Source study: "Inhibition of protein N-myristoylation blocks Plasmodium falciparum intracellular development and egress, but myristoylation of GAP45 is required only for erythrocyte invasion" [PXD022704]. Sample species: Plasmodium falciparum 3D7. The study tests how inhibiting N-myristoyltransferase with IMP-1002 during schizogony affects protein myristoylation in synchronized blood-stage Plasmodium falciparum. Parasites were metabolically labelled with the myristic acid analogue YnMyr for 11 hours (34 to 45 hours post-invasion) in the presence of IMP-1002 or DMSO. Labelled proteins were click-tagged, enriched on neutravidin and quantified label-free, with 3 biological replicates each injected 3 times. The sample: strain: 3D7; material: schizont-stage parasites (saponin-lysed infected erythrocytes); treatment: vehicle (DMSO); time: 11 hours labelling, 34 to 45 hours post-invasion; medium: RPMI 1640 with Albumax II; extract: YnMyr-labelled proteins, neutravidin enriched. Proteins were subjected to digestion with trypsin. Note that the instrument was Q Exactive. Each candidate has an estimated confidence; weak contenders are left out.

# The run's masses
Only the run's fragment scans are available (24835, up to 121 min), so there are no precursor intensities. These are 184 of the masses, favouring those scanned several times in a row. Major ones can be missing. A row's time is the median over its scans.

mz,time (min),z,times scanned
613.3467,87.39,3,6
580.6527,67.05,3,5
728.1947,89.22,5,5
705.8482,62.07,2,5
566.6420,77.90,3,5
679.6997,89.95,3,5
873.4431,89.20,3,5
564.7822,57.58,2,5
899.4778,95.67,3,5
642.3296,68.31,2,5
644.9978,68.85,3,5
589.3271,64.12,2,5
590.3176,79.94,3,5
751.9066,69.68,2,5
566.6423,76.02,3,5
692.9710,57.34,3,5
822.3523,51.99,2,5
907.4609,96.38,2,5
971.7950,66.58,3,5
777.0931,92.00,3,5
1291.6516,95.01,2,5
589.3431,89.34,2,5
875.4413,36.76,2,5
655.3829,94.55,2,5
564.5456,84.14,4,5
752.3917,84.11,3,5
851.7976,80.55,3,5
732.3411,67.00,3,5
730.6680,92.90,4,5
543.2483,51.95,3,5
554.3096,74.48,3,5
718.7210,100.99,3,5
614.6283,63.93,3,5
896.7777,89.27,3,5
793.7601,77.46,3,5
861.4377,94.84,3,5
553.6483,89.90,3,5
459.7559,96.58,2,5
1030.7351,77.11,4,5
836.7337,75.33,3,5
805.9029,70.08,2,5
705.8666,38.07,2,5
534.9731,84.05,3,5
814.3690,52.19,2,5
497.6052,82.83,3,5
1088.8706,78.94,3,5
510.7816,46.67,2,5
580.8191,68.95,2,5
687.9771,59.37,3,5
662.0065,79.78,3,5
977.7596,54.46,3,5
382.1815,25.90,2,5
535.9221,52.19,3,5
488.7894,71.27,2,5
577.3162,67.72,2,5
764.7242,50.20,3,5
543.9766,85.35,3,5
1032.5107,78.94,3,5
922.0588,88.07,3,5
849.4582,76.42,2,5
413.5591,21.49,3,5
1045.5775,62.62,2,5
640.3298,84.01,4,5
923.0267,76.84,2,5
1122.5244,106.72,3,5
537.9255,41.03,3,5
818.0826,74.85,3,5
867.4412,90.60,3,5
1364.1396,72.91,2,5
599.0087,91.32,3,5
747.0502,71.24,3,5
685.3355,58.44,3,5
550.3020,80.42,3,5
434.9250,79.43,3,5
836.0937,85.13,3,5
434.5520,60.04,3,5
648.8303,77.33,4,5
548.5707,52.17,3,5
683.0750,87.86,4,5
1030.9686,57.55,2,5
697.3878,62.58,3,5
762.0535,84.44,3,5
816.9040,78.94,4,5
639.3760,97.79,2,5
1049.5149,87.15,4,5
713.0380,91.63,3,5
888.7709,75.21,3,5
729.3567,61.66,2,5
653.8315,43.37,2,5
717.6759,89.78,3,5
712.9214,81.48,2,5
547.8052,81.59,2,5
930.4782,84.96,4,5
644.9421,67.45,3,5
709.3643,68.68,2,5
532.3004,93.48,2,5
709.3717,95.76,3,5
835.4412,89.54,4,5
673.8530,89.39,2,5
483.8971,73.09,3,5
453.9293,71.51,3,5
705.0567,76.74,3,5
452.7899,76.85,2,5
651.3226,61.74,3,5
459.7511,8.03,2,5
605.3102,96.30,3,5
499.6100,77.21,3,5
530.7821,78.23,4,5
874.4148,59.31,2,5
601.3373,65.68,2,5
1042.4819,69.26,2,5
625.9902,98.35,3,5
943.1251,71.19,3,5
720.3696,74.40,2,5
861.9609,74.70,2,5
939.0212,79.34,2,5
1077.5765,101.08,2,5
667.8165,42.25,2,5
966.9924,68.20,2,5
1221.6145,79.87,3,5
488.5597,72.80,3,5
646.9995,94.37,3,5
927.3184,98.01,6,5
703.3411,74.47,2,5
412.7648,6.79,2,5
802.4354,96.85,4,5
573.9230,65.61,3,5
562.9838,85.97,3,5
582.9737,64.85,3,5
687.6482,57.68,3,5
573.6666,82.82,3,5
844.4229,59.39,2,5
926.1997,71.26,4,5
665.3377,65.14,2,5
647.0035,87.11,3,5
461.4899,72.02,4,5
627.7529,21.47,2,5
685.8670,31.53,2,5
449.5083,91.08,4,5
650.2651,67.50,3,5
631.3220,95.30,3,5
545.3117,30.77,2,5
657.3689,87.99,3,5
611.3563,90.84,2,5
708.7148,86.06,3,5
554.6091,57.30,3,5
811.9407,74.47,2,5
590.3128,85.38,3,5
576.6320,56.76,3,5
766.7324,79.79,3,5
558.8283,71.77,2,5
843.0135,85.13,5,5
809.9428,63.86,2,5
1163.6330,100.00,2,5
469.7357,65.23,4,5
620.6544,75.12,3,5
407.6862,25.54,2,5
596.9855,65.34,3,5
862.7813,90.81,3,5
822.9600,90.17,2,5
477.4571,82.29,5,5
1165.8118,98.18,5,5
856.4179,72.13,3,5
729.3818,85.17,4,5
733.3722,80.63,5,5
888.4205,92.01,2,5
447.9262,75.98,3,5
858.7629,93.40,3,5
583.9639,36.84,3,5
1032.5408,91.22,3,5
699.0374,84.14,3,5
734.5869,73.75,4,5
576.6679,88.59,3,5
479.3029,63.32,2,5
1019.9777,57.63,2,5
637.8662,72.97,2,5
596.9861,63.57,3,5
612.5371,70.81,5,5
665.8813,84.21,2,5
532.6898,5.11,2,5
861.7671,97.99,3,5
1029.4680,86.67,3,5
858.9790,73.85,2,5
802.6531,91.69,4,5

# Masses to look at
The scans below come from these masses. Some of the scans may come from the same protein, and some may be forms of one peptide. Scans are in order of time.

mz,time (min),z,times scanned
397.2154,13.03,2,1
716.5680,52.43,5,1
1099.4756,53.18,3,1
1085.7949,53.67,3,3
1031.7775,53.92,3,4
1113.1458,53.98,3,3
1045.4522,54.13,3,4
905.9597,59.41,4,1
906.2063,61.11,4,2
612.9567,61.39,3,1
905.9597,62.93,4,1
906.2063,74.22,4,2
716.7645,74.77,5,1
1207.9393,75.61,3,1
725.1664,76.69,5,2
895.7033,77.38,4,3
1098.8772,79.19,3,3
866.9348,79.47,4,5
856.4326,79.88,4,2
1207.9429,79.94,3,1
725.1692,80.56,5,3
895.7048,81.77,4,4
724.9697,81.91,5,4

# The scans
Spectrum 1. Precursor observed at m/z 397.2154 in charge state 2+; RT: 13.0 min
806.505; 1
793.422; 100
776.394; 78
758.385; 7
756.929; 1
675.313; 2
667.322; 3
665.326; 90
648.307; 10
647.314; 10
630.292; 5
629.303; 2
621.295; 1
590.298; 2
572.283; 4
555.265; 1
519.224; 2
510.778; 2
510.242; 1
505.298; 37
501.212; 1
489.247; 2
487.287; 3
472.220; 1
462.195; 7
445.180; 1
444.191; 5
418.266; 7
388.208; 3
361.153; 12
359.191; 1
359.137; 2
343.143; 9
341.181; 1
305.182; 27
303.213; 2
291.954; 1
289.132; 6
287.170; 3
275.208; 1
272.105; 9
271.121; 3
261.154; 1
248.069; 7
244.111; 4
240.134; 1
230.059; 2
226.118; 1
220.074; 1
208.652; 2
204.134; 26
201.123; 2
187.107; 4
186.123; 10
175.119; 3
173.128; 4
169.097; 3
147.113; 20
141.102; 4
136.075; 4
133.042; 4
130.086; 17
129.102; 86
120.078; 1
Explained peaks: 147.113 (y1 +K), 204.134 (y2 +G), 305.182 (y3 +T), 418.266 (y4 +L), 505.298 (y5 +S), 665.326 (y6 +C[Carbamidomethyl]), 289.132 (b2 +KC[Carbamidomethyl]), 489.247 (b4 +SL), 590.298 (b5 +T), 647.314 (b6 +G), 129.102 (y1-H2O), 130.086 (y1-NH3), 186.123 (y2-H2O), 187.107 (y2-NH3), 287.170 (y3-H2O), 201.123 (y4-NH3++), 487.287 (y5-H2O), 648.307 (y6-NH3), 271.121 (b2-H2O), 272.105 (b2-NH3), 359.137 (b3-NH3), 472.220 (b4-NH3), 572.283 (b5-H2O), 629.303 (b6-H2O), 630.292 (b6-NH3), 388.208 (p-H2O++), 793.422 (p), 220.074 (internal-C[Carbamidomethyl]S-CO), 230.059 (internal-C[Carbamidomethyl]S-H2O), 248.069 (internal-C[Carbamidomethyl]S), 343.143 (internal-C[Carbamidomethyl]SL-H2O), 359.191 (internal-SLTG), 361.153 (internal-C[Carbamidomethyl]SL), 133.042 (Imm-C(cam))
Ranked matches:
  KC[Carbamidomethyl]SLTGK 99%

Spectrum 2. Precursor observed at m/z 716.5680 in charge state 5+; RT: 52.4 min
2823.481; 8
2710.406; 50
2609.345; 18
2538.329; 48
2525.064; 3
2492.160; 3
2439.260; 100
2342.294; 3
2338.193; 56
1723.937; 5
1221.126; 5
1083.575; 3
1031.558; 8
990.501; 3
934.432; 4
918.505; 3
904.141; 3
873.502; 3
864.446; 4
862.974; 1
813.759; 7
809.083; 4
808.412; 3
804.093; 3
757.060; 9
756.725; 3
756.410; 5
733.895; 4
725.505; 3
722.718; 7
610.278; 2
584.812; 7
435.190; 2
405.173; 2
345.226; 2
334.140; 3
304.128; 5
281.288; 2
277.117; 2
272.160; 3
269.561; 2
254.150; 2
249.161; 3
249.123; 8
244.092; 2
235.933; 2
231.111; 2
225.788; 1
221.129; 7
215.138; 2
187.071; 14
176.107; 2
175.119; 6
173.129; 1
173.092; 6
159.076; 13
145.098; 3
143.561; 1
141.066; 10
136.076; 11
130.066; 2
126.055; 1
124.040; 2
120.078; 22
Explained peaks: 175.119 (y1 +R), 873.502 (y7), 1031.558 (y9 +GT), 584.812 (y10++ +H), 918.505 (y16++), 1083.575 (y19++ +SNE), 722.718 (y19+++), 2338.193 (y21 +AT), 2439.260 (y22 +T), 813.759 (y22+++), 2538.329 (y23 +V), 2609.345 (y24 +A), 2710.406 (y25 +T), 904.141 (y25+++), 2823.481 (y26 +I), 187.071 (b2 +GE), 334.140 (b3 +F), 435.190 (b4 +T), 159.076 (a2), 145.098 (internal-TA-CO), 173.092 (internal-TA), 215.138 (internal-IT), 221.129 (internal-FT-CO), 231.111 (internal-FT-H2O), 244.092 (internal-NE), 249.123 (internal-FT), 254.150 (internal-TAV-H2O), 272.160 (internal-TAV), 277.117 (internal-EF), 120.078 (Imm-F), 136.076 (Imm-Y)
Ranked matches:
  GEFTGTYITAVTATSNEIKESPLHGTQNTINKR 99%

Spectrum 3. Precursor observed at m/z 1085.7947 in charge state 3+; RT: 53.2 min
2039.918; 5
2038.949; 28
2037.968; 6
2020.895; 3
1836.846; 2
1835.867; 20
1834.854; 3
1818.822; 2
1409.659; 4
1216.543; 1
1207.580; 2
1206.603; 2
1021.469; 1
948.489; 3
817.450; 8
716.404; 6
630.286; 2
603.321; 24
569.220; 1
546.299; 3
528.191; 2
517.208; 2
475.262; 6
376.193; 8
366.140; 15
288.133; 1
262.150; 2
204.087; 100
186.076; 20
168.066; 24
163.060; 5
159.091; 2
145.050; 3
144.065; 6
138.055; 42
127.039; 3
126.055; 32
Explained peaks: 262.150 (y2 +SR), 376.193 (y3 +N), 475.262 (y4 +V), 546.299 (y5 +A), 603.321 (y6 +G), 716.404 (y7 +I), 817.450 (y8 +T), 948.489 (y9 +M), 288.133 (b2 +WT), 517.208 (b4 +ND), 630.286 (b5 +L), 138.055 (HexNAc fragment), 144.065 (HexNAc fragment), 168.066 (HexNAc-2H2O), 186.076 (HexNAc-H2O), 204.087 (HexNAc), 366.140 (HexHexNAc), 528.191 (Hex2HexNAc), 1835.867 (Y0), 2038.949 (Y1), 159.091 (Imm-W)
Ranked matches:
  WTNDLGSN[Glycan:HexNAc3Hex5]MTIGAVNSR 90%

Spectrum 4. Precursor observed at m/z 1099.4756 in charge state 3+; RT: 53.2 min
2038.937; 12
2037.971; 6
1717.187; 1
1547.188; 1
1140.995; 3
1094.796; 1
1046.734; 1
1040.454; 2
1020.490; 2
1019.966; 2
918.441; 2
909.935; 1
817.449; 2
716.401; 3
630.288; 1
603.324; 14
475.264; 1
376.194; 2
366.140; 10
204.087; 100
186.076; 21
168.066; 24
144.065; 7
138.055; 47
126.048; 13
Explained peaks: 376.194 (y3 +NSR), 475.264 (y4 +V), 603.324 (y6 +GA), 716.401 (y7 +I), 817.449 (y8 +T), 630.288 (b5), 138.055 (HexNAc fragment), 144.065 (HexNAc fragment), 168.066 (HexNAc-2H2O), 186.076 (HexNAc-H2O), 204.087 (HexNAc), 366.140 (HexHexNAc), 918.441 (Y0++), 1019.966 (Y1++), 2038.937 (Y1)
Ranked matches:
  WTNDLGSN[Glycan:HexNAc4Hex4]MTIGAVNSR 90%

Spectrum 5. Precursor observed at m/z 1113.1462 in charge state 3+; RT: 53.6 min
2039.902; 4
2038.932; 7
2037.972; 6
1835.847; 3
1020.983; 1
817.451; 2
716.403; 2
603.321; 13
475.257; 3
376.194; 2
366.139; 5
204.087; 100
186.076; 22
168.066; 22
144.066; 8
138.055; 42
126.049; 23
Explained peaks: 376.194 (y3 +NSR), 475.257 (y4 +V), 603.321 (y6 +GA), 716.403 (y7 +I), 817.451 (y8 +T), 138.055 (HexNAc fragment), 144.066 (HexNAc fragment), 168.066 (HexNAc-2H2O), 186.076 (HexNAc-H2O), 204.087 (HexNAc), 366.139 (HexHexNAc), 1835.847 (Y0), 2038.932 (Y1)
Ranked matches:
  WTNDLGSN[Glycan:HexNAc5Hex3]MTIGAVNSR 90%

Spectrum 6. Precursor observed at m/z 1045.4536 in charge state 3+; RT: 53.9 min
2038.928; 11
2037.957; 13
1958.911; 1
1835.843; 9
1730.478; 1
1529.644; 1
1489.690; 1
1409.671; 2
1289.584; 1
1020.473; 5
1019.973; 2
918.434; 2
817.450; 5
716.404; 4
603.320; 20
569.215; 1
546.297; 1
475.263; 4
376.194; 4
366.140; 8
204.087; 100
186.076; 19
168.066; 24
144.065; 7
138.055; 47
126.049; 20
Explained peaks: 376.194 (y3 +NSR), 475.263 (y4 +V), 546.297 (y5 +A), 603.320 (y6 +G), 716.404 (y7 +I), 817.450 (y8 +T), 138.055 (HexNAc fragment), 144.065 (HexNAc fragment), 168.066 (HexNAc-2H2O), 186.076 (HexNAc-H2O), 204.087 (HexNAc), 366.140 (HexHexNAc), 918.434 (Y0++), 1019.973 (Y1++), 1020.473 (Y1++ iso1)
Ranked matches:
  WTNDLGSN[Glycan:HexNAc4Hex3]MTIGAVNSR 90%

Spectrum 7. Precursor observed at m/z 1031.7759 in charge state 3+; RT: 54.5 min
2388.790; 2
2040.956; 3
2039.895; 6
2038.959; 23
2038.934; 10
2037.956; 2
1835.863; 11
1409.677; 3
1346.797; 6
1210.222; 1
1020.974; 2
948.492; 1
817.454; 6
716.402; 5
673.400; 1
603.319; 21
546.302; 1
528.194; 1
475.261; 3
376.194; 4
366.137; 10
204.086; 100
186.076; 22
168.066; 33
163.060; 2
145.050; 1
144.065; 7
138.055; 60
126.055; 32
Explained peaks: 376.194 (y3 +NSR), 475.261 (y4 +V), 546.302 (y5 +A), 603.319 (y6 +G), 716.402 (y7 +I), 817.454 (y8 +T), 948.492 (y9 +M), 138.055 (HexNAc fragment), 144.065 (HexNAc fragment), 168.066 (HexNAc-2H2O), 186.076 (HexNAc-H2O), 204.086 (HexNAc), 366.137 (HexHexNAc), 528.194 (Hex2HexNAc), 1835.863 (Y0), 2038.959 (Y1)
Ranked matches:
  WTNDLGSN[Glycan:HexNAc3Hex4]MTIGAVNSR 90%

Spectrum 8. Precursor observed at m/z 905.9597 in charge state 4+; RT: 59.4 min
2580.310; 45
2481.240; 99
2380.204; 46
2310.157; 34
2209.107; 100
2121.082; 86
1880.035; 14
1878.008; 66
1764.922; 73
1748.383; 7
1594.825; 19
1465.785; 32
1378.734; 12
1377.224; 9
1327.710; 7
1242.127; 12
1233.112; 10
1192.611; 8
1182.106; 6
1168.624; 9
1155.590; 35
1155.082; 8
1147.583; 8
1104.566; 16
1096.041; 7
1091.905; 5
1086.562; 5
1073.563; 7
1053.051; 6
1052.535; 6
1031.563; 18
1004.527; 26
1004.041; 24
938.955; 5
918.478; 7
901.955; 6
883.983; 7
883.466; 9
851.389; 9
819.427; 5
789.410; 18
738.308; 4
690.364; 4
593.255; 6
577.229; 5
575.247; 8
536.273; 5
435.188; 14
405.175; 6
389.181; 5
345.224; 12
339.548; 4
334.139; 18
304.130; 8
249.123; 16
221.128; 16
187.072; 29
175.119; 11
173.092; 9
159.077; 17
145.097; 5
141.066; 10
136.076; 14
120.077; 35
Against scan 2, the neutral mass is about 42.01 Da heavier. Recurring here: scan 2's b2, b3, b4, y1 and y9. Shifted by that mass, divided by the ion's charge: that scan's y19++ to 1104.566, y21 to 2380.204, y22 to 2481.240, y23 to 2580.310.
Explained peaks: 175.119 (y1 +R), 1031.563 (y9), 1168.624 (y10 +H), 1378.734 (y12 +PL), 1465.785 (y13 +S), 1594.825 (y14 +E), 1764.922 (y15 +K[Acetyl]), 1878.008 (y16 +I), 1004.041 (y17++ +E), 2121.082 (y18 +N), 1104.566 (y19++ +S), 1155.082 (y20++ +T), 2380.204 (y21 +A), 2481.240 (y22 +T), 2580.310 (y23 +V), 187.072 (b2 +GE), 334.139 (b3 +F), 435.188 (b4 +T), 593.255 (b6 +GT), 789.410 (y14-NH3++), 1052.535 (y18-NH3++), 1096.041 (y19-NH3++), 1182.106 (y21-NH3++), 575.247 (b6-H2O), 738.308 (b7-H2O), 851.389 (b8-H2O), 159.077 (a2), 145.097 (internal-TA-CO), 173.092 (internal-TA), 221.128 (internal-FT-CO), 249.123 (internal-FT), 136.076 (Imm-Y)
Ranked matches:
  GEFTGTYITAVTATSNEIK[Acetyl]ESPLHGTQNTINKR 80%
  something unlisted 20%

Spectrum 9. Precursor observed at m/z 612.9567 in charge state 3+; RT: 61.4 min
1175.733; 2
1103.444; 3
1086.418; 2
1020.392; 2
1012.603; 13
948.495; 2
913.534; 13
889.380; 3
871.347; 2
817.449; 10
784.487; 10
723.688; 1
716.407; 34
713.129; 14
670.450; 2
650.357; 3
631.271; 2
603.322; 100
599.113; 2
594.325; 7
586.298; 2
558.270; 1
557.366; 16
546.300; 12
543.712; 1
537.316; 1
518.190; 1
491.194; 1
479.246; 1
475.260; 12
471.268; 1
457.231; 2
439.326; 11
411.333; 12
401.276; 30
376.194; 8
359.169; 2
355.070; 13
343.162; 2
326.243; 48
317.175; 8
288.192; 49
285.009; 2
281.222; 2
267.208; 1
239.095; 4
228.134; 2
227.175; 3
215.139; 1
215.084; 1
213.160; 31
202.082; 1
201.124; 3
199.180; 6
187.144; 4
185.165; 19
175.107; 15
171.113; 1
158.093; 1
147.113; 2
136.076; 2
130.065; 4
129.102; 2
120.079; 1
Explained peaks: 376.194 (y3 +NSR), 475.260 (y4 +V), 546.300 (y5 +A), 603.322 (y6 +G), 716.407 (y7 +I), 817.449 (y8 +T), 948.495 (y9 +M), 518.190 (b4), 631.271 (b5 +L), 889.380 (b8 +GSN), 158.093 (y1-NH3), 359.169 (y3-NH3), 586.298 (y6-NH3), 871.347 (b8-H2O), 1103.444 (b10-H2O), 228.134 (internal-GAV)
Ranked matches:
  WTN[Deamidated]DLGSNMTIGAVNSR 95%

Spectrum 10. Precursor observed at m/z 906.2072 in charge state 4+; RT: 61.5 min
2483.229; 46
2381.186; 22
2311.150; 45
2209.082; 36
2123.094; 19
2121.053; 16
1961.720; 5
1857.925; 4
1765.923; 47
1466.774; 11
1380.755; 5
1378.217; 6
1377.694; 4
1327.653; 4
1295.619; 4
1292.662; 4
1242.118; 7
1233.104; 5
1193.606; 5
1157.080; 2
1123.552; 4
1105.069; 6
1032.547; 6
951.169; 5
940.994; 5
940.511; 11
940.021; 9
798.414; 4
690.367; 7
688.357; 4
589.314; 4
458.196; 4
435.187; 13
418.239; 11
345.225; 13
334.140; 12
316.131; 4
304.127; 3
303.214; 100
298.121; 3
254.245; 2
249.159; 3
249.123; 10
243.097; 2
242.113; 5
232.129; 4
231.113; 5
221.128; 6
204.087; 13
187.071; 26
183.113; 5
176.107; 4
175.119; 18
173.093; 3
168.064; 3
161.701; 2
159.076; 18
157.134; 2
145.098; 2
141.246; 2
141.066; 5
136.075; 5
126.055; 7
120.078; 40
Explained peaks: none made
Ranked matches: not identified

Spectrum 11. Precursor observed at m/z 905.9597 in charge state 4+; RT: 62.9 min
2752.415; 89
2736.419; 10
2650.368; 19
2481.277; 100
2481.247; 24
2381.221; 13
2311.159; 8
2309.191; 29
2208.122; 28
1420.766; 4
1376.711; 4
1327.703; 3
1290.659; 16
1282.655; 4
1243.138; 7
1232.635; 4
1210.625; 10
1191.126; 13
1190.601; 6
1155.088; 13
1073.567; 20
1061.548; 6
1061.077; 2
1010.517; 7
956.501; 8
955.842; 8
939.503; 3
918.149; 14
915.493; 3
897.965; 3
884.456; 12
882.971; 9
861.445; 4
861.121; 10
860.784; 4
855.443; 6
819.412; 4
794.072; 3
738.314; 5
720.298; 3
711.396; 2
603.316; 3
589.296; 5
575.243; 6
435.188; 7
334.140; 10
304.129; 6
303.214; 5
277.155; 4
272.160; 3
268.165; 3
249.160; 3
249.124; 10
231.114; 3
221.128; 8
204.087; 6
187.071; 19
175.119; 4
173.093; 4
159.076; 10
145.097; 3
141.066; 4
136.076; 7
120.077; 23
Explained peaks: 175.119 (y1 +R), 915.493 (y7), 1073.567 (y9 +GT), 1210.625 (y10 +H), 1420.766 (y12 +PL), 882.971 (y15++ +KES), 939.503 (y16++ +I), 1061.077 (y18++ +NE), 2208.122 (y19 +S), 2309.191 (y20 +T), 1155.088 (y20++), 1190.601 (y21++ +A), 794.072 (y21+++), 2481.277 (y22 +T), 1290.659 (y23++ +V), 860.784 (y23+++), 884.456 (y24+++ +A), 2752.415 (y25 +T), 1376.711 (y25++), 918.149 (y25+++), 955.842 (y26+++ +I), 187.071 (b2 +GE), 334.140 (b3 +F), 435.188 (b4 +T), 1232.635 (y22-NH3++), 575.243 (b6-H2O), 738.314 (b7-H2O), 159.076 (a2), 145.097 (internal-TA-CO), 173.093 (internal-TA), 221.128 (internal-FT-CO), 231.114 (internal-FT-H2O), 249.124 (internal-FT), 249.160 (internal-YI-CO), 272.160 (internal-TAV), 277.155 (internal-YI), 136.076 (Imm-Y), 861.121 (y23+++ iso1)
Ranked matches:
  GEFTGTYITAVTATSNEIKESPLHGTQNTINK[Acetyl]R 30%
  something unlisted 70%

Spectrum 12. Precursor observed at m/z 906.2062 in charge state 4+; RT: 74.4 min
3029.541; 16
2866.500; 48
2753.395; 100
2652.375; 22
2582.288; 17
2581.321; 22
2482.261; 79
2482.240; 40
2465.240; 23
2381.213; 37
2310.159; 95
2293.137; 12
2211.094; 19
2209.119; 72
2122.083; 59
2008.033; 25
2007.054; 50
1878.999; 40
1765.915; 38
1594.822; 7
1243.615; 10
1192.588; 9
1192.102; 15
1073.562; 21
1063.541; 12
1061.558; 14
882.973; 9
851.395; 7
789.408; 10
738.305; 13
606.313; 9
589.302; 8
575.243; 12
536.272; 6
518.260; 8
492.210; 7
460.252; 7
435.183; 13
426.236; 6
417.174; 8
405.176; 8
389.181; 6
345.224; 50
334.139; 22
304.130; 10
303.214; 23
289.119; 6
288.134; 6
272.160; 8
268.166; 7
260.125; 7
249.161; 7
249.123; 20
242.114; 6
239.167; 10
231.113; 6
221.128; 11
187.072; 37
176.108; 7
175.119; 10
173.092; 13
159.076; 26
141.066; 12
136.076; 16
Explained peaks: none made
Ranked matches: unknown

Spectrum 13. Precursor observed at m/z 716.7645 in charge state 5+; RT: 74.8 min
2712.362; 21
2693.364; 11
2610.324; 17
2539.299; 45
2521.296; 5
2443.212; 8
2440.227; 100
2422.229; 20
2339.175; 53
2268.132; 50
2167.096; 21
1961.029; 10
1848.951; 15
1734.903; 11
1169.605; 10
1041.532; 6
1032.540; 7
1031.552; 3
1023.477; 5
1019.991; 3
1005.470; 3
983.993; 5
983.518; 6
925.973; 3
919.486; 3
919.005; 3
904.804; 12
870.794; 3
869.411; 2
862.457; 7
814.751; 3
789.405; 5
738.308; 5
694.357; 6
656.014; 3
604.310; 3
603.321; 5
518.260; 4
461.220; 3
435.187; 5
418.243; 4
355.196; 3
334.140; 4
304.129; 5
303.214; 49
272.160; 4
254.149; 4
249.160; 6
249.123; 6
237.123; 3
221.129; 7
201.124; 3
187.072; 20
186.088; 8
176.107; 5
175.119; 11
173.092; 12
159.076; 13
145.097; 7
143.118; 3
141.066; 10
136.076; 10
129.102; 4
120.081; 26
Compared with scan 2, the neutral mass is about 0.98 Da heavier. Shared peaks include that scan's b2, b3, b4 and y1. Shifted by that mass, divided by the ion's charge: that scan's y9 to 1032.540, y16++ to 919.005, y21 to 2339.175, y22 to 2440.227, y23 to 2539.299.
Explained peaks: 175.119 (y1 +R), 303.214 (y2 +K), 418.243 (y3 +N[Deamidated]), 1032.540 (y9), 1169.605 (y10 +H), 862.457 (y15++), 919.005 (y16++ +I), 983.518 (y17++ +E), 656.014 (y17+++), 2167.096 (y19 +SN), 2268.132 (y20 +T), 2339.175 (y21 +A), 2440.227 (y22 +T), 2539.299 (y23 +V), 2610.324 (y24 +A), 870.794 (y24+++), 187.072 (b2 +GE), 334.140 (b3 +F), 435.187 (b4 +T), 869.411 (b8), 789.405 (y14-H2O++), 1031.552 (y18-H2O++), 2422.229 (y22-H2O), 2521.296 (y23-H2O), 2693.364 (y25-H2O), 738.308 (b7-H2O), 1023.477 (b10-H2O), 983.993 (b19-H2O++), 159.076 (a2), 145.097 (internal-TA-CO), 173.092 (internal-TA), 201.124 (internal-VT), 221.129 (internal-FT-CO), 249.123 (internal-FT), 254.149 (internal-TAV-H2O), 272.160 (internal-TAV), 120.081 (Imm-F), 136.076 (Imm-Y)
Ranked matches:
  GEFTGTYITAVTATSNEIKESPLHGTQNTIN[Deamidated]KR 98%

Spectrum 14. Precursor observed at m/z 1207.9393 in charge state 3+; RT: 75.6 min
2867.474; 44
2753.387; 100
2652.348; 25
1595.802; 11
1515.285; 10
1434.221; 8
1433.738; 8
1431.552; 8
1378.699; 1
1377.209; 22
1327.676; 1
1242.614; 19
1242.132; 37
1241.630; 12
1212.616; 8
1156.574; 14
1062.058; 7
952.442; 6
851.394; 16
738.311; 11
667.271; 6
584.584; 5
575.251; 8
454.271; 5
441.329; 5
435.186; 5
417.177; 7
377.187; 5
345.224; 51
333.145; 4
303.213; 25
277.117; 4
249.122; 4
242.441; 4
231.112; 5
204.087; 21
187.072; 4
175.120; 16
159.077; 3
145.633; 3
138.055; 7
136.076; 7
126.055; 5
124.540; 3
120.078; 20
Explained peaks: none made
Ranked matches: unidentified

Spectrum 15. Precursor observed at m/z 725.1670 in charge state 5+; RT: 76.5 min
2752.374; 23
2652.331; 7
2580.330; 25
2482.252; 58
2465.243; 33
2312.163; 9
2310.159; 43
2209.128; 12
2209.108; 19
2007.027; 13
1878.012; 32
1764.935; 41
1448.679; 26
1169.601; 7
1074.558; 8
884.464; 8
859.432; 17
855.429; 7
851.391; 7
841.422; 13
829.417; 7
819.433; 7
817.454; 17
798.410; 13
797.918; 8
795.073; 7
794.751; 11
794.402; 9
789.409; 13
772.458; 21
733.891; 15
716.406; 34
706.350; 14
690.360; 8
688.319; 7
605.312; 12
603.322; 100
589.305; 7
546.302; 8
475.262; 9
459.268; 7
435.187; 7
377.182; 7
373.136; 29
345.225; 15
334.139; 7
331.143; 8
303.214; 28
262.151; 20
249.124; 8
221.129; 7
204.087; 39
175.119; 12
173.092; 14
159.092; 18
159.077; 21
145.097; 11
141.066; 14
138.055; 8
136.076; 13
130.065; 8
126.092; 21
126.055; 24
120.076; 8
Explained peaks: none made
Ranked matches: no peptide assigned

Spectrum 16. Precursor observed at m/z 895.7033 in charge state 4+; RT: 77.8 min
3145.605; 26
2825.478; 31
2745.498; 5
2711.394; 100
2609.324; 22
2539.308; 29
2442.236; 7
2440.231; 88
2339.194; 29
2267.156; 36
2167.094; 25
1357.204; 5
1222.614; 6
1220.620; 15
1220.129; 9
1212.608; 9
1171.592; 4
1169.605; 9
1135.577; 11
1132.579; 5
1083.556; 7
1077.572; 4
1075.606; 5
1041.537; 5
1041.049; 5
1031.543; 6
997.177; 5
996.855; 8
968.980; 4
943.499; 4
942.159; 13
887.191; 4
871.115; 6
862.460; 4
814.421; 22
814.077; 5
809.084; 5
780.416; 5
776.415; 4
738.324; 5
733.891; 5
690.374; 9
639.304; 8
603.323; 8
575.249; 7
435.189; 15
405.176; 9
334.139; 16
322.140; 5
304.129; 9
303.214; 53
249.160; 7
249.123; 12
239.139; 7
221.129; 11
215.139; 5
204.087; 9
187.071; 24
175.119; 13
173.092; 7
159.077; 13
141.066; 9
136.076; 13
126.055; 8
Same neutral mass as scan 13, in a different charge state, but 3 min later. The peaks in common include that scan's y1, y2, y10, y15++, y19, y21, y22 and y23.
Explained peaks: 175.119 (y1 +R), 303.214 (y2 +K), 1169.605 (y10), 690.374 (y12++ +PL), 733.891 (y13++ +S), 862.460 (y15++ +KE), 2167.094 (y19), 2339.194 (y21 +AT), 780.416 (y21+++), 2440.231 (y22 +T), 1220.620 (y22++), 814.077 (y22+++), 2539.308 (y23 +V), 2711.394 (y25 +TA), 942.159 (y26+++ +I), 3145.605 (y29 +GTY), 187.071 (b2 +GE), 334.139 (b3 +F), 435.189 (b4 +T), 1031.543 (y18-H2O++), 575.249 (b6-H2O), 159.077 (a2), 173.092 (internal-TA), 215.139 (internal-IT), 221.129 (internal-FT-CO), 249.123 (internal-FT), 304.129 (internal-GTY-H2O), 322.140 (internal-GTY), 136.076 (Imm-Y)
Ranked matches:
  GEFTGTYITAVTATSNEIKESPLHGTQNTIN[Deamidated]KR 85%
  something unlisted 15%

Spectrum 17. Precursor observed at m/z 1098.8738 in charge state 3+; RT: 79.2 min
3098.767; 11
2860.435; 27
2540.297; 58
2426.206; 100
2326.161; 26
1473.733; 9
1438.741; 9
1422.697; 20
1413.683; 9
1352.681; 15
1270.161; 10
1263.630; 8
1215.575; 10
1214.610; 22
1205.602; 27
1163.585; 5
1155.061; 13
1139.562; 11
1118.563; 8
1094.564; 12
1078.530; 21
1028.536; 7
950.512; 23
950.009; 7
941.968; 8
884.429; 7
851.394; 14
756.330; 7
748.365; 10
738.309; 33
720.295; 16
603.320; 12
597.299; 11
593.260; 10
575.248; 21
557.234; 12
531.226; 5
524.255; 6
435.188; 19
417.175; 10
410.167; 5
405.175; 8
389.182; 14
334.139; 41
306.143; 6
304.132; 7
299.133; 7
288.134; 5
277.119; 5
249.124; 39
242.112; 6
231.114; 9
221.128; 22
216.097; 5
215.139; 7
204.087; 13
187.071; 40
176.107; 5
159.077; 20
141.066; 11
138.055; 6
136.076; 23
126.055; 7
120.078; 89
Relative to scan 2, this peptide measures about 284.20 Da lighter. Shared peaks include that scan's b2, b3 and b4. Shifted by that mass: that scan's y25 to 2426.206 (y23 here).
Explained peaks: 884.429 (y8), 1094.564 (y10 +PL), 1438.741 (y13 +KES), 2426.206 (y23), 1270.161 (y24++ +I), 2860.435 (y27 +GTY), 187.071 (b2 +GE), 334.139 (b3 +F), 435.188 (b4 +T), 593.260 (b6 +GT), 756.330 (b7 +Y), 1413.683 (b14), 1163.585 (y11-H2O), 1118.563 (y21-H2O++), 417.175 (b4-H2O), 575.248 (b6-H2O), 738.309 (b7-H2O), 851.394 (b8-H2O), 159.077 (a2), 306.143 (a3), 215.139 (internal-IT), 216.097 (internal-NT), 221.128 (internal-FT-CO), 231.114 (internal-FT-H2O), 249.124 (internal-FT), 277.119 (internal-EF), 136.076 (Imm-Y)
Ranked matches:
  GEFTGTYITAVTATSNEIKESPLHGTQNTIN 90%

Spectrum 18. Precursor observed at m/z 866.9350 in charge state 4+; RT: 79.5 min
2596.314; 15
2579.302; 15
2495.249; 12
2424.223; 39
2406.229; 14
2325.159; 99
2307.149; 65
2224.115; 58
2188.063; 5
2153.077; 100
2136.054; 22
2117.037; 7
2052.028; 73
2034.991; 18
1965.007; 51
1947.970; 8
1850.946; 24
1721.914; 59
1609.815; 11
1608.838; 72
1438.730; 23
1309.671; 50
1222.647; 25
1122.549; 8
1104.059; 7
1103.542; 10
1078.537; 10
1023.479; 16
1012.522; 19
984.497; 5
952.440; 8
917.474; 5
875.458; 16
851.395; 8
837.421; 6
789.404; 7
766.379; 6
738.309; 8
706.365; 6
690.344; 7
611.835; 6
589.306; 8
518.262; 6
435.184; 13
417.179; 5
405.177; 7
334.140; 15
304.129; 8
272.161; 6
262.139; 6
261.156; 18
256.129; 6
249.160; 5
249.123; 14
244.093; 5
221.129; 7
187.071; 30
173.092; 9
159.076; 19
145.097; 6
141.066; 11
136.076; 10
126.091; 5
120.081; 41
Against scan 2, this peptide measures about 114.09 Da lighter. Shared peaks include that scan's b2, b3 and b4. Moved by the same mass: scan 2's y21 to 2224.115 (y20 here), y22 to 2325.159 (y21 here), y23 to 2424.223 (y22 here), y24 to 2495.249 (y23 here), y25 to 2596.314 (y24 here).
Explained peaks: 261.156 (y2 +NK), 875.458 (y8), 1012.522 (y9 +H), 1222.647 (y11 +PL), 611.835 (y11++), 1309.671 (y12 +S), 1438.730 (y13 +E), 1608.838 (y14 +K[Acetyl]), 1721.914 (y15 +I), 1850.946 (y16 +E), 1965.007 (y17 +N), 2052.028 (y18 +S), 2153.077 (y19 +T), 2224.115 (y20 +A), 2325.159 (y21 +T), 2424.223 (y22 +V), 2495.249 (y23 +A), 2596.314 (y24 +T), 187.071 (b2 +GE), 334.140 (b3 +F), 435.184 (b4 +T), 1078.537 (b20++), 917.474 (y16-NH3++), 1947.970 (y17-NH3), 2034.991 (y18-NH3), 2136.054 (y19-NH3), 1103.542 (y20-H2O++), 1104.059 (y20-NH3++), 2307.149 (y21-H2O), 2406.229 (y22-H2O), 2579.302 (y24-NH3), 417.179 (b4-H2O), 738.309 (b7-H2O), 851.395 (b8-H2O), 952.440 (b9-H2O), 1023.479 (b10-H2O), 1122.549 (b11-H2O), 159.076 (a2), 145.097 (internal-TA-CO), 173.092 (internal-TA), 221.129 (internal-FT-CO), 244.093 (internal-NE), 249.123 (internal-FT), 272.161 (internal-TAV), 120.081 (Imm-F), 126.091 (Imm-K(ac)-NH3), 136.076 (Imm-Y)
Ranked matches:
  GEFTGTYITAVTATSNEIK[Acetyl]ESPLHGTQNTINK 85%
  something unlisted 15%

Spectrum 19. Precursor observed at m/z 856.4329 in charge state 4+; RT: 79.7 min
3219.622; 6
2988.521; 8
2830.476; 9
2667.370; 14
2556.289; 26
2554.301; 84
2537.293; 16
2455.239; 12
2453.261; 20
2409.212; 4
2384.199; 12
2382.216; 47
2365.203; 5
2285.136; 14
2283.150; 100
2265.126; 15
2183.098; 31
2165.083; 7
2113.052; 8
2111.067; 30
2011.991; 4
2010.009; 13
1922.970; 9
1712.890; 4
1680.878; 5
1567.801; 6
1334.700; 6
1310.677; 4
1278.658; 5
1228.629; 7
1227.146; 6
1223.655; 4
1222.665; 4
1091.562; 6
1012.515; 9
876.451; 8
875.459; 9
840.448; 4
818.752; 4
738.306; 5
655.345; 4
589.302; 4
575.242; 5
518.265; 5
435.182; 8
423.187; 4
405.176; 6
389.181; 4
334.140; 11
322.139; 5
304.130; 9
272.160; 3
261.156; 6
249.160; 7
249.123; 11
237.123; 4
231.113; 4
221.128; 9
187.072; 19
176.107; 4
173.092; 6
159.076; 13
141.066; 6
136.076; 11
Compared with scan 18, the neutral mass is about 42.01 Da lighter. Shared peaks include scan 18's b2, b3, b4, y2, y8, y9 and y11. Shifted by that mass: scan 18's y17 to 1922.970, y18 to 2010.009, y19 to 2111.067, y21 to 2283.150, y22 to 2382.216.
Explained peaks: 261.156 (y2 +NK), 875.459 (y8), 1012.515 (y9 +H), 1222.665 (y11 +PL), 655.345 (y12++ +S), 840.448 (y15++ +IKE), 1922.970 (y17 +NE), 2010.009 (y18 +S), 2111.067 (y19 +T), 1091.562 (y20++ +A), 2283.150 (y21 +T), 2382.216 (y22 +V), 2453.261 (y23 +A), 1227.146 (y23++), 2554.301 (y24 +T), 2667.370 (y25 +I), 2830.476 (y26 +Y), 2988.521 (y28 +GT), 187.072 (b2 +GE), 334.140 (b3 +F), 435.182 (b4 +T), 2165.083 (y20-NH3), 2265.126 (y21-H2O), 2365.203 (y22-NH3), 2537.293 (y24-NH3), 3219.622 (y30-NH3), 575.242 (b6-H2O), 738.306 (b7-H2O), 159.076 (a2), 173.092 (internal-TA), 221.128 (internal-FT-CO), 231.113 (internal-FT-H2O), 249.123 (internal-FT), 272.160 (internal-TAV), 304.130 (internal-GTY-H2O), 322.139 (internal-GTY), 423.187 (internal-TGTY), 136.076 (Imm-Y)
Ranked matches:
  GEFTGTYITAVTATSNEIKESPLHGTQNTINK 99%

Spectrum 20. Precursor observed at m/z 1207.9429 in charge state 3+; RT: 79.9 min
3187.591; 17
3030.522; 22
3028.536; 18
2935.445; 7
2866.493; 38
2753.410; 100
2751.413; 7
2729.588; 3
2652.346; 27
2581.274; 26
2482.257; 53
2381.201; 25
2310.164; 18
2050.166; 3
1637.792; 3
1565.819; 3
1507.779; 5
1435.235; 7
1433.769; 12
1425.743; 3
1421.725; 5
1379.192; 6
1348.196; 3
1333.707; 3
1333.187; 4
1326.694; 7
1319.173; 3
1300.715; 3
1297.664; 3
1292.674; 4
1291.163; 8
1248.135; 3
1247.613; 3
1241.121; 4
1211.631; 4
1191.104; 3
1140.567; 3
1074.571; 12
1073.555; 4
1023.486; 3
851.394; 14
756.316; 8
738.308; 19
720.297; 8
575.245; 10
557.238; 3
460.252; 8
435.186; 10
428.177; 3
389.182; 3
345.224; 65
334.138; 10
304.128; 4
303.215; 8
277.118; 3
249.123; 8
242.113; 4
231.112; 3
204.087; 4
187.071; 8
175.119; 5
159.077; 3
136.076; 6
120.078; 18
Explained peaks: none made
Ranked matches: not identified

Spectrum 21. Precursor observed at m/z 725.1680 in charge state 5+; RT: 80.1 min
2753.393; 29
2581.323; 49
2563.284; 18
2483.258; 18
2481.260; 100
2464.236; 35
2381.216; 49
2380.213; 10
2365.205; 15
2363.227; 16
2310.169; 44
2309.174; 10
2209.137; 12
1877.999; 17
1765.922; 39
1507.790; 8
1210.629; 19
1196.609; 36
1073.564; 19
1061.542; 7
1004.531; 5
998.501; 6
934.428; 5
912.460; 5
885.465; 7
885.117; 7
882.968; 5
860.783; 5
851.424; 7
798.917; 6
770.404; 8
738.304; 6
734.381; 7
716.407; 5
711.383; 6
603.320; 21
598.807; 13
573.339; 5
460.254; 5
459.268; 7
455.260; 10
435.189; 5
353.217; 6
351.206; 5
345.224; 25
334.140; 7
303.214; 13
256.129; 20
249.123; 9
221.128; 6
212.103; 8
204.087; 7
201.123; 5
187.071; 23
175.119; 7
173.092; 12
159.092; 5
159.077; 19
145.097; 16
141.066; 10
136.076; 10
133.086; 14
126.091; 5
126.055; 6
Explained peaks: none made
Ranked matches: no peptide assigned

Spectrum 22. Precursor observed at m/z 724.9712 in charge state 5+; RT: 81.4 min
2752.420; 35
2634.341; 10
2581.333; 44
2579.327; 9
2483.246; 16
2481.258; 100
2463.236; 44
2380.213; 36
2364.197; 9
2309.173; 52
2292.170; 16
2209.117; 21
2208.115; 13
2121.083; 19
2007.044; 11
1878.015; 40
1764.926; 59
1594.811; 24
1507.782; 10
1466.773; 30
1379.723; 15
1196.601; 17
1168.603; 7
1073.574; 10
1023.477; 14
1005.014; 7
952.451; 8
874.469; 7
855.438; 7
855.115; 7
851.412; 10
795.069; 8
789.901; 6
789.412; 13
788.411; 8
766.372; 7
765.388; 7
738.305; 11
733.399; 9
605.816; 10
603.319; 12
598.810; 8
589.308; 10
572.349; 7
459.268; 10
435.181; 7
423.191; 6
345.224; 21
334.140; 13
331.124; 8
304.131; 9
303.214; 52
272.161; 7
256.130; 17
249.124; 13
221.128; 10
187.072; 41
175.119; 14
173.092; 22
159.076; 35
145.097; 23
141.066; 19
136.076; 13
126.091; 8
Compared with scan 2, the neutral mass is about 42.02 Da heavier. The peaks in common include that scan's b2, b3, b4 and y1. Moved by the same mass, divided by the ion's charge: scan 2's y9 to 1073.574, y10++ to 605.816, y21 to 2380.213, y22 to 2481.258, y25 to 2752.420.
Explained peaks: 175.119 (y1 +R), 345.224 (y2 +K[Acetyl]), 459.268 (y3 +N), 572.349 (y4 +I), 1073.574 (y9), 605.816 (y10++ +H), 1507.782 (y13 +SPL), 1764.926 (y15 +KE), 1878.015 (y16 +I), 2007.044 (y17 +E), 2121.083 (y18 +N), 2208.115 (y19 +S), 2309.173 (y20 +T), 2380.213 (y21 +A), 2481.258 (y22 +T), 2752.420 (y25 +TAV), 187.072 (b2 +GE), 334.140 (b3 +F), 435.181 (b4 +T), 874.469 (y15-NH3++), 2292.170 (y20-NH3), 2463.236 (y22-H2O), 2634.341 (y24-NH3), 738.305 (b7-H2O), 952.451 (b9-H2O), 1023.477 (b10-H2O), 159.076 (a2), 145.097 (internal-TA-CO), 173.092 (internal-TA), 221.128 (internal-FT-CO), 249.124 (internal-FT), 272.161 (internal-TAV), 331.124 (internal-SNE), 126.091 (Imm-K(ac)-NH3), 136.076 (Imm-Y), 2209.117 (y19 iso1)
Ranked matches:
  GEFTGTYITAVTATSNEIKESPLHGTQNTINK[Acetyl]R 85%
  something unlisted 15%

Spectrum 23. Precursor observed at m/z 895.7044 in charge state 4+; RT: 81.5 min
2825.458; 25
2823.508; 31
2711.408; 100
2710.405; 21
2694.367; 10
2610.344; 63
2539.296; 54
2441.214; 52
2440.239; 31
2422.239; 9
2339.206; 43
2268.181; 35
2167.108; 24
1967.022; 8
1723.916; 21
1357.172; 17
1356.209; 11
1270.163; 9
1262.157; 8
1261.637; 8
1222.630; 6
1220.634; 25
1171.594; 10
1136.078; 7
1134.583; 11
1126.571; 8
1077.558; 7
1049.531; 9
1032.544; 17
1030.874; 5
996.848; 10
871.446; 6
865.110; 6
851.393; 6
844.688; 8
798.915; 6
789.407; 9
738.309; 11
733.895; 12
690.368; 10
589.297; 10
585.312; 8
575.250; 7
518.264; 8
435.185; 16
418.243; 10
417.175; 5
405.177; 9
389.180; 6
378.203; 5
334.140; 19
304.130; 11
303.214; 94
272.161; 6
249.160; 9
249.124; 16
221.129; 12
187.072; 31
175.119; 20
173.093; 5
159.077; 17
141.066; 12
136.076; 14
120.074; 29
The same neutral mass as scan 13, in a different charge state, but 7 min later. Shared peaks include scan 13's y2, y3, y9, y19, y21, y22, y23 and y24.
Explained peaks: 175.119 (y1 +R), 303.214 (y2 +K), 418.243 (y3 +N[Deamidated]), 1032.544 (y9), 585.312 (y10++ +H), 690.368 (y12++ +PL), 733.895 (y13++ +S), 1723.916 (y15 +KE), 2167.108 (y19), 2268.181 (y20 +T), 1134.583 (y20++), 2339.206 (y21 +A), 2440.239 (y22 +T), 1220.634 (y22++), 2539.296 (y23 +V), 1270.163 (y23++), 2610.344 (y24 +A), 2711.408 (y25 +T), 1356.209 (y25++), 187.072 (b2 +GE), 334.140 (b3 +F), 435.185 (b4 +T), 789.407 (y14-H2O++), 2422.239 (y22-H2O), 1261.637 (y23-NH3++), 2694.367 (y25-NH3), 417.175 (b4-H2O), 575.250 (b6-H2O), 738.309 (b7-H2O), 851.393 (b8-H2O), 159.077 (a2), 173.093 (internal-TA), 221.129 (internal-FT-CO), 249.124 (internal-FT), 272.161 (internal-TAV), 378.203 (internal-TYI), 136.076 (Imm-Y)
Ranked matches:
  GEFTGTYITAVTATSNEIKESPLHGTQNTIN[Deamidated]KR 98%

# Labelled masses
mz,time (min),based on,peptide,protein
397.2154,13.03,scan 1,KC[Carbamidomethyl]SLTGK,"AVD of Gallus gallus, a contaminant"
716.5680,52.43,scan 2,GEFTGTYITAVTATSNEIKESPLHGTQNTINKR,"AVD of Gallus gallus, a contaminant"
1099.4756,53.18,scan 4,WTNDLGSN[Glycan:HexNAc4Hex4]MTIGAVNSR,"AVD of Gallus gallus, a contaminant"
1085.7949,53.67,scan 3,WTNDLGSN[Glycan:HexNAc3Hex5]MTIGAVNSR,"AVD of Gallus gallus, a contaminant"
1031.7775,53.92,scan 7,WTNDLGSN[Glycan:HexNAc3Hex4]MTIGAVNSR,"AVD of Gallus gallus, a contaminant"
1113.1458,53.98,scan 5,WTNDLGSN[Glycan:HexNAc5Hex3]MTIGAVNSR,"AVD of Gallus gallus, a contaminant"
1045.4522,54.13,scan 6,WTNDLGSN[Glycan:HexNAc4Hex3]MTIGAVNSR,"AVD of Gallus gallus, a contaminant"
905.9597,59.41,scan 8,GEFTGTYITAVTATSNEIK[Acetyl]ESPLHGTQNTINKR (uncertain),"AVD of Gallus gallus, a contaminant, if the peptide is right"
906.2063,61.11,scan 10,no label,-
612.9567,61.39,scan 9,WTN[Deamidated]DLGSNMTIGAVNSR,"AVD of Gallus gallus, a contaminant"
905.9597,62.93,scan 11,GEFTGTYITAVTATSNEIKESPLHGTQNTINK[Acetyl]R (only a guess),"AVD of Gallus gallus, a contaminant, if the peptide is right"
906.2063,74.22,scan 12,no label,-
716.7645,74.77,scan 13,GEFTGTYITAVTATSNEIKESPLHGTQNTIN[Deamidated]KR,"AVD of Gallus gallus, a contaminant"
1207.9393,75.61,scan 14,no label,-
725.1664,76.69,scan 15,no label,-
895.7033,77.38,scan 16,GEFTGTYITAVTATSNEIKESPLHGTQNTIN[Deamidated]KR,"AVD of Gallus gallus, a contaminant"
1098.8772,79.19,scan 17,GEFTGTYITAVTATSNEIKESPLHGTQNTIN,"AVD of Gallus gallus, a contaminant"
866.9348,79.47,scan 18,GEFTGTYITAVTATSNEIK[Acetyl]ESPLHGTQNTINK,"AVD of Gallus gallus, a contaminant"
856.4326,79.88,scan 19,GEFTGTYITAVTATSNEIKESPLHGTQNTINK,"AVD of Gallus gallus, a contaminant"
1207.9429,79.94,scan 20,no label,-
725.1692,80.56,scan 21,no label,-
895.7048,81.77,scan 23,GEFTGTYITAVTATSNEIKESPLHGTQNTIN[Deamidated]KR,"AVD of Gallus gallus, a contaminant"
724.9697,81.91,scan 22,GEFTGTYITAVTATSNEIKESPLHGTQNTINK[Acetyl]R,"AVD of Gallus gallus, a contaminant"

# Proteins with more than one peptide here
- Scans 1, 2, 3, 4, 5, 6, 7, 9, 13, 16, 17, 18, 19, 22 and 23: 5 peptides of Avidin (AVD, P02701, Gallus gallus), a common contaminant. These scans cover residues 27-83 of its 152 residues. Scans 8 and 11 may belong here too.